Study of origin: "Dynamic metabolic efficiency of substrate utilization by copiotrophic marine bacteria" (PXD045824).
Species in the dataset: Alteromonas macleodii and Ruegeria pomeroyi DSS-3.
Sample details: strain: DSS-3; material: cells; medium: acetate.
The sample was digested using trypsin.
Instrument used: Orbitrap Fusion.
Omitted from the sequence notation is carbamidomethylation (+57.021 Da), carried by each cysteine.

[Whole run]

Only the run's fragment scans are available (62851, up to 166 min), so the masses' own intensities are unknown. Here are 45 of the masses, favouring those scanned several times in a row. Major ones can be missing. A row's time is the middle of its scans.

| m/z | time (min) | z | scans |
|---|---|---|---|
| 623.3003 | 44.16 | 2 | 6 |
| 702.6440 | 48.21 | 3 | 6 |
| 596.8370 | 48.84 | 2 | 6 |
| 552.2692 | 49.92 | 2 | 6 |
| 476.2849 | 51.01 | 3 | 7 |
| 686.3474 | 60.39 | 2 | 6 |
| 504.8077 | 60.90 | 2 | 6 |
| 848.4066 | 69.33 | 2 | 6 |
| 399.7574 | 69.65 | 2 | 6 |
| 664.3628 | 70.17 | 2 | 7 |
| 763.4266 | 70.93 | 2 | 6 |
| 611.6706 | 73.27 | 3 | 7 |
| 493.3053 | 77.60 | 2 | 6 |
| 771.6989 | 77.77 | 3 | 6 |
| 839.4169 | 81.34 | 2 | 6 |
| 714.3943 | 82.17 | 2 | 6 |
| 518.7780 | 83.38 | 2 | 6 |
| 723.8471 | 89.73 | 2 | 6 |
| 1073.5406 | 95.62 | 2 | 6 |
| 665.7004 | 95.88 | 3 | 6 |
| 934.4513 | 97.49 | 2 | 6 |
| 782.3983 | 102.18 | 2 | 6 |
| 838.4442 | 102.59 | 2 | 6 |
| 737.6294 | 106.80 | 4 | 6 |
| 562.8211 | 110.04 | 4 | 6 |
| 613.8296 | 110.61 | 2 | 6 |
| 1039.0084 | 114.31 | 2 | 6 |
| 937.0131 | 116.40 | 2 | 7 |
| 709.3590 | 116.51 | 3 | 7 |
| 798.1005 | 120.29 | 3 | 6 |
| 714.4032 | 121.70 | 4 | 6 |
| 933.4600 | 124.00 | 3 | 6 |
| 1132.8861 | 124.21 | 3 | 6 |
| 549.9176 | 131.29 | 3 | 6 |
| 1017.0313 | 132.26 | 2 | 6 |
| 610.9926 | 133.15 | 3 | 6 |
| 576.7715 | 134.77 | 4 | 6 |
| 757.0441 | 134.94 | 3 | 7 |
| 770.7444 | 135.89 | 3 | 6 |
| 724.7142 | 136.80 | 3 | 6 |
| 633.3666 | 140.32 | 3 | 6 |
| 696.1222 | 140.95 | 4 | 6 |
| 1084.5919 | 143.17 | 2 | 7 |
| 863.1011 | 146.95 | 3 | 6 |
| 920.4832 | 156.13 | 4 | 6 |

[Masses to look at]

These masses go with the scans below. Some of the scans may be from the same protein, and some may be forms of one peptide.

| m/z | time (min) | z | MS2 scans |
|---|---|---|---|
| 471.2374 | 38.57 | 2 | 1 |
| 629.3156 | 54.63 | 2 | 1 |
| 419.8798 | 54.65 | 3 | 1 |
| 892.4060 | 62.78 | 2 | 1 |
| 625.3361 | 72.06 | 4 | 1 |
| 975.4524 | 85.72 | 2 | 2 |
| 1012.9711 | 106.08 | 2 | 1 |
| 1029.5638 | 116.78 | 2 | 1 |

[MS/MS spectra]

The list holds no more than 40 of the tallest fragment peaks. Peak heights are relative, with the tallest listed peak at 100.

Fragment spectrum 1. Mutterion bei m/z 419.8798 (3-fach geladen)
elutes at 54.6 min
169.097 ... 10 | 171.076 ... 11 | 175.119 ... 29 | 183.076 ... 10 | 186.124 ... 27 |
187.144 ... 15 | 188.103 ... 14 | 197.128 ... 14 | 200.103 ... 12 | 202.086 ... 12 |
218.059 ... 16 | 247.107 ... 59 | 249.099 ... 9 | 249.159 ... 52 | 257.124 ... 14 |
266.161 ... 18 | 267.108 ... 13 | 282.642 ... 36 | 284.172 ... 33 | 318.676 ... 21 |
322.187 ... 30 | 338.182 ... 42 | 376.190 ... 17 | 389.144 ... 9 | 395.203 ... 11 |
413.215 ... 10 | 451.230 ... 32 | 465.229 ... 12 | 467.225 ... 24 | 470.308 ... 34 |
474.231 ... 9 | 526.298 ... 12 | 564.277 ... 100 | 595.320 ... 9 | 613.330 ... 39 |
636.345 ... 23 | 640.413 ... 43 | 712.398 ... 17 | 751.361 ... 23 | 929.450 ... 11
Peak annotations:
y2+ +HK	284.172
y3+ +E	413.215
y4+ +L	526.298
y5+ +S	613.330
y6+ +V	712.398
y8+ +GC	929.450
y8++	465.229
y2-H2O+	266.161
y3-H2O+	395.203
y5-H2O+	595.320
a2+	188.103
Best hit: NTLGCVSLEHK
Estimated probability: 99%

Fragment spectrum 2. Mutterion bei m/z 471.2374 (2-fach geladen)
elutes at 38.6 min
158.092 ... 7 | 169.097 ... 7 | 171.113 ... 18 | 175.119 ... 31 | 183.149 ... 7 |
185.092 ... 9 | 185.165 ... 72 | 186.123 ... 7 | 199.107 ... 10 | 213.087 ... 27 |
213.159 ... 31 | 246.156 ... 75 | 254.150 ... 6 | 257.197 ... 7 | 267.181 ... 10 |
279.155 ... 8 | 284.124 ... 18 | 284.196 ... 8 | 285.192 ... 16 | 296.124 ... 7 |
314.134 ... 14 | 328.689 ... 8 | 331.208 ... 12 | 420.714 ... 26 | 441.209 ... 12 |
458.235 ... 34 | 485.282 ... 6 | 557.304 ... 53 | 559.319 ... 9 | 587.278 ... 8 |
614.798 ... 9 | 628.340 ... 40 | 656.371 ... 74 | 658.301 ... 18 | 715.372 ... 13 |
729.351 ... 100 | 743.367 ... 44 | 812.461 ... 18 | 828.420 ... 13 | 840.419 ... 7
Peak annotations:
y1+ +R	175.119
y3+ +GV	331.208
y5+ +PE	557.304
y5++	279.155
y6+ +A	628.340
y7+ +D	743.367
y8+ +P	840.419
y8++	420.714
b2+ +TP	199.107
b3+ +D	314.134
y1-NH3+	158.092
b3-H2O+	296.124
a2+	171.113
int PDA	284.124
Best hit: TPDAPEGVR
Estimated probability: 99%
Another precursor seems to contribute: IVAAEPDAR (2+, m/z 471.26): b2+ 213.159, y2+ 246.156, b3+ 284.196, y4+ 458.235, y5+ 587.278, y7+ 729.351, y8+ 828.420

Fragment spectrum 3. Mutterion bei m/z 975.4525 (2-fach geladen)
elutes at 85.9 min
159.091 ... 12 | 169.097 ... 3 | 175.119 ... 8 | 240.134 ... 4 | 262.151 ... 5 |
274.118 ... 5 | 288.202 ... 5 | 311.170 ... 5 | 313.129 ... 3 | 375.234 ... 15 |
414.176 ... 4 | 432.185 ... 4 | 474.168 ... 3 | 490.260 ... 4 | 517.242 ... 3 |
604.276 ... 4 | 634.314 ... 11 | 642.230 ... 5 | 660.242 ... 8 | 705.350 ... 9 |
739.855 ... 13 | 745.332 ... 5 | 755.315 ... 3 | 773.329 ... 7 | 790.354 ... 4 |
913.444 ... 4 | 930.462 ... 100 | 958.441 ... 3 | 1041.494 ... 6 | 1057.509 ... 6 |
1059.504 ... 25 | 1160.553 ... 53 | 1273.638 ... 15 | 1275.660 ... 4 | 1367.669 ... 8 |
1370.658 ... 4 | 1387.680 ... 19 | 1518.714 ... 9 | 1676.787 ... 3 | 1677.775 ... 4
Peak annotations:
y1+ +R	175.119
y2+ +S	262.151
y3+ +L	375.234
y4+ +D	490.260
y6+ +GS	634.314
y7+ +A	705.350
y9+ +PQ	930.462
y10+ +E	1059.504
y11+ +T	1160.553
y12+ +L	1273.638
y13+ +N	1387.680
y14+ +M	1518.714
y16+ +GT	1676.787
b2+ +WS	274.118
b4+ +GT	432.185
b7+ +MNL	790.354
y9-NH3+	913.444
y10-H2O+	1041.494
y13-NH3+	1370.658
b3-H2O+	313.129
b4-H2O+	414.176
b6-NH3+	660.242
b7-NH3+	773.329
imm W	159.091
Best hit: WSGTMNLTEPQAGSDLSR
Estimated probability: 99%

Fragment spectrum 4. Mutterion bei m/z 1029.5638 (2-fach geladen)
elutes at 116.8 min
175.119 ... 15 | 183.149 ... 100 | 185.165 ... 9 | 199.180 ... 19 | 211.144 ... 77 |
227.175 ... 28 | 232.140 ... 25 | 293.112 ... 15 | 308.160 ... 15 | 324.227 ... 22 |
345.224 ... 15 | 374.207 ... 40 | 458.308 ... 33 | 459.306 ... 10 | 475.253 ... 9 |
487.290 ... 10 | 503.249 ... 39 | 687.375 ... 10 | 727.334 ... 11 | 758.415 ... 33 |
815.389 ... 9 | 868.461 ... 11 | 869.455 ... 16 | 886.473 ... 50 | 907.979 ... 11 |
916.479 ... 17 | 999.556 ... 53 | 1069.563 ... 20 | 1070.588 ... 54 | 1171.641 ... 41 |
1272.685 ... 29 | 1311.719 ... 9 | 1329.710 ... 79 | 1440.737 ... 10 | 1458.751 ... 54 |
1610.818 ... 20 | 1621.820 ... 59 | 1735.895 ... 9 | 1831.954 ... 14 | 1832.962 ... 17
Peak annotations:
y1+ +R	175.119
y2+ +G	232.140
y3+ +L	345.224
y4+ +L	458.308
y6+ +ND	687.375
y7+ +A	758.415
y8+ +Q	886.473
y9+ +I	999.556
y10+ +A	1070.588
y11+ +T	1171.641
y12+ +T	1272.685
y13+ +G	1329.710
y14+ +E	1458.751
y15+ +Y	1621.820
y17+ +PI	1831.954
y17++	916.479
b2+ +IL	227.175
b3+ +P	324.227
y8-H2O+	868.461
y8-NH3+	869.455
y14-H2O+	1440.737
a2+	199.180
int LP-CO	183.149
int LP	211.144
int YE	293.112
int PIY	374.207
int LPIY	487.290
int PIYE	503.249
y17+ isotope	1832.962
Best hit: ILPIYEGTTAIQANDLLGR
Estimated probability: 99%

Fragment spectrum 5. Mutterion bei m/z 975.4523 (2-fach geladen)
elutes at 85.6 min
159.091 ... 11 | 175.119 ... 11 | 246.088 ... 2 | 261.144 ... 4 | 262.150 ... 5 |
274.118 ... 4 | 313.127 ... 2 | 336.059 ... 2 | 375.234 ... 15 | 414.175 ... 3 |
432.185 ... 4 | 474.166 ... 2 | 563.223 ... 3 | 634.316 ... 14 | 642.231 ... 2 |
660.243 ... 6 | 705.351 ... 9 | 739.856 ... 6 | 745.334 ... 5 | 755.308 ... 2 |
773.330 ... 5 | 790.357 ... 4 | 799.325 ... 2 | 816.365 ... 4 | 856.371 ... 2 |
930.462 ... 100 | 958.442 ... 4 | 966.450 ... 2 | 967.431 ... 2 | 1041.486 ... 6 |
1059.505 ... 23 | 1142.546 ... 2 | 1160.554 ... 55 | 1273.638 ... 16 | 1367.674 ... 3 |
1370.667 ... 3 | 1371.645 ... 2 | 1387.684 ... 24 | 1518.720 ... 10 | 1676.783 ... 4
Same precursor as scan 3 and at about the same time. Shared peaks include that scan's y7+, y9+, y10+, y11+, y12+, y13+, y14+ and y16+.
Peak annotations:
y1+ +R	175.119
y2+ +S	262.150
y3+ +L	375.234
y6+ +GSD	634.316
y7+ +A	705.351
y9+ +PQ	930.462
y10+ +E	1059.505
y11+ +T	1160.554
y12+ +L	1273.638
y13+ +N	1387.684
y14+ +M	1518.720
y16+ +GT	1676.783
b2+ +WS	274.118
b4+ +GT	432.185
b5+ +M	563.223
b7+ +NL	790.357
y10-H2O+	1041.486
y11-H2O+	1142.546
b3-H2O+	313.127
b4-H2O+	414.175
b6-NH3+	660.243
b7-NH3+	773.330
p-H2O++	966.450
int MN	246.088
imm W	159.091
Best hit: WSGTMNLTEPQAGSDLSR
Estimated probability: 99%

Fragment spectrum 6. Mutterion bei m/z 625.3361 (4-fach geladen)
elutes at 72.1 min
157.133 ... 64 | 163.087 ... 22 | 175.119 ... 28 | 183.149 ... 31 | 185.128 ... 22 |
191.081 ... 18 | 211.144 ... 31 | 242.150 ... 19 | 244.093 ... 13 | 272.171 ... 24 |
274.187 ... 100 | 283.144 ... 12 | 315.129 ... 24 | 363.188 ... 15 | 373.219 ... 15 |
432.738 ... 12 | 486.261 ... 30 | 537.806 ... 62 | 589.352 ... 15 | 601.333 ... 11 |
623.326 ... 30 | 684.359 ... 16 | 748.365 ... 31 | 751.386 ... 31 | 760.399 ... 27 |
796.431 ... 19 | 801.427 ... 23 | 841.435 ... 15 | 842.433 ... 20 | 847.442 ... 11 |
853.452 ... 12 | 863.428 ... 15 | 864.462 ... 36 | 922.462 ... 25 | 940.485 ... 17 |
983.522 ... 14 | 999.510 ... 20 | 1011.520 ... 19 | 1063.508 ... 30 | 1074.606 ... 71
Peak annotations:
y1+ +R	175.119
y2+ +V	274.187
y5+ +HPD	623.326
y6+ +Q	751.386
y7+ +I	864.462
y7++	432.738
y9+ +PI	1074.606
y9++	537.806
b2+ +IQ	242.150
b7+	796.431
b8+ +G	853.452
b9+ +S	940.485
b10+ +A	1011.520
y7-NH3+	847.442
a10+	983.522
int PI-CO	183.149
int PI	211.144
int QD	244.093
int AQD	315.129
Best hit: IQSRPVDGSAQDAVPIIQHPDVR
Estimated probability: 90%

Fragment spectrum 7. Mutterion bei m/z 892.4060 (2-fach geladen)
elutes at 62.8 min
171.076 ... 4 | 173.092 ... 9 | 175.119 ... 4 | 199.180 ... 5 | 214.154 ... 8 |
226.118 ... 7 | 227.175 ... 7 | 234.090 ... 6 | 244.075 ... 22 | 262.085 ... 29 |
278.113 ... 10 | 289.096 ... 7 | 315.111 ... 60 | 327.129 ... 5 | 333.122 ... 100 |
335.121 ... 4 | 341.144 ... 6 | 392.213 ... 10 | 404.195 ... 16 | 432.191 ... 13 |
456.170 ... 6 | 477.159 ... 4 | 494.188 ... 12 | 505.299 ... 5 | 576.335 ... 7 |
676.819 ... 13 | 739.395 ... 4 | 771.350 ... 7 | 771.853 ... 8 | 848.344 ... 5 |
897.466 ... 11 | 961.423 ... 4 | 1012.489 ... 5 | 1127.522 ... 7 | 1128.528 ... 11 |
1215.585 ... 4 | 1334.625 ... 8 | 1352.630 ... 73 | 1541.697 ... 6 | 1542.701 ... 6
Peak annotations:
y4+	392.213
y5+ +I	505.299
y6+ +A	576.335
y7+ +Y	739.395
y9+ +GT	897.466
y10+ +D	1012.489
y11+ +D	1127.522
y13+ +PQ	1352.630
y13++	676.819
b2+ +CT	262.085
b3+ +A	333.122
b4+ +V	432.191
y13-H2O+	1334.625
b2-H2O+	244.075
b3-H2O+	315.111
a2+	234.090
a4+	404.195
int TA	173.092
int PQ	226.118
int PQD	341.144
int PQDD	456.170
Best hit: CTAVPQDDGTYAISGTK
Estimated probability: 90%

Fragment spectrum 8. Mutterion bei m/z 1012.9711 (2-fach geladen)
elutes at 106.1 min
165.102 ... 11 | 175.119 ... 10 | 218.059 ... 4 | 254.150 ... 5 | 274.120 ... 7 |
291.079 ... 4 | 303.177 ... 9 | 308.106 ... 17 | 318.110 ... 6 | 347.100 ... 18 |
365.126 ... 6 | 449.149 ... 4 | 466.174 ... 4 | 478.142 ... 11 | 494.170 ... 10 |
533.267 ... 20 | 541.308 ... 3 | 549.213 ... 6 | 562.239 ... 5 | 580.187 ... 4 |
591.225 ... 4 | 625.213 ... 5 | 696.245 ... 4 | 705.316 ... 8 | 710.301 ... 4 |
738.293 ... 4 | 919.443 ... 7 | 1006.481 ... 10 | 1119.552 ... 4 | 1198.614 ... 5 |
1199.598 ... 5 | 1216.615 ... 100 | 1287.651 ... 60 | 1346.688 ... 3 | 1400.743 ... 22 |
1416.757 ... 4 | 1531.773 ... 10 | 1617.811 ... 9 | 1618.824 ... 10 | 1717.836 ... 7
Peak annotations:
y1+ +R	175.119
y3+ +GA	303.177
y5+ +TE	533.267
y7+ +GD	705.316
y9+ +TI	919.443
y10+ +S	1006.481
y11+ +L	1119.552
y12+ +P	1216.615
y13+ +A	1287.651
y14+ +I	1400.743
y15+ +M	1531.773
y17+ +GE	1717.836
b2+ +FC	308.106
b3+ +G	365.126
b4+ +E	494.170
b5+ +M	625.213
b6+ +I	738.293
y12-H2O+	1198.614
y12-NH3+	1199.598
a4+	466.174
a6+	710.301
int CG	218.059
int GEM	318.110
int CGE	347.100
int CGEM	478.142
Best hit: FCGEMIAPLSTIGDTEGAR
Estimated probability: 99%

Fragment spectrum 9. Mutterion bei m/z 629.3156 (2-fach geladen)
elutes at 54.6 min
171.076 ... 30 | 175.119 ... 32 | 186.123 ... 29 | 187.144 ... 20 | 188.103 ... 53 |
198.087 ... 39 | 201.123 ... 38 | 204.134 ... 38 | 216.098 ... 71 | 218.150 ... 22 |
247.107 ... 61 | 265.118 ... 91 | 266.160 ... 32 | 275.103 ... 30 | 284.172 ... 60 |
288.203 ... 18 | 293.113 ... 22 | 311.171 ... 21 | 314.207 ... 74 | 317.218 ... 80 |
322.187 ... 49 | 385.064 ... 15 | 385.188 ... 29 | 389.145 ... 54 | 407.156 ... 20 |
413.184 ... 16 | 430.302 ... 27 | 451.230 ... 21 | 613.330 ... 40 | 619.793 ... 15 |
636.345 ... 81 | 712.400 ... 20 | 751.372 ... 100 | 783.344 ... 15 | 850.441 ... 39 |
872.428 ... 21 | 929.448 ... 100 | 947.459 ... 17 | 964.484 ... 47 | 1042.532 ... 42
The same neutral mass as scan 1, in a different charge state and at about the same time. The peaks in common include that scan's y2+, y5+, y6+ and y8+.
Peak annotations:
y2+ +HK	284.172
y5+ +SLE	613.330
y6+ +V	712.400
y7+ +C	872.428
y8+ +G	929.448
y9+ +L	1042.532
b2+ +NT	216.098
y2-H2O+	266.160
b2-H2O+	198.087
b3-H2O+	311.171
a2+	188.103
Best hit: NTLGCVSLEHK
Estimated probability: 99%
Another precursor seems to contribute: EYNVDGKEFR (2+, m/z 628.80): y1+ 175.119, b2+ 293.113, y2+ 322.187, b3+ 407.156, y3+ 451.230, y5+ 636.345, y6+ 751.372, y7+ 850.441, y8+ 964.484

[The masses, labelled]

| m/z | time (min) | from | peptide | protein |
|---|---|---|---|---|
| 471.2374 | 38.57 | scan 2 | TPDAPEGVR | dmdC |
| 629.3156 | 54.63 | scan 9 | NTLGCVSLEHK | dmdC |
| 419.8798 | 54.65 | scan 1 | NTLGCVSLEHK | dmdC |
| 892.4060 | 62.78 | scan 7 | CTAVPQDDGTYAISGTK | dmdC |
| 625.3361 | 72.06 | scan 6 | IQSRPVDGSAQDAVPIIQHPDVR | dmdC |
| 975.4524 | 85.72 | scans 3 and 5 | WSGTMNLTEPQAGSDLSR | dmdC |
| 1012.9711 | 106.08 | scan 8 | FCGEMIAPLSTIGDTEGAR | dmdC |
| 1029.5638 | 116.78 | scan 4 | ILPIYEGTTAIQANDLLGR | dmdC |

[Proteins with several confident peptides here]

- Scans 1, 2, 3, 4, 5, 6, 7, 8 and 9: 7 peptides of 3-methylmercaptopropionyl-CoA dehydrogenase (dmdC, Q5LLW7). These scans cover residues 47-65, 157-174, 177-193, 215-223, 245-255, 320-342 and 430-448 of its 588 residues.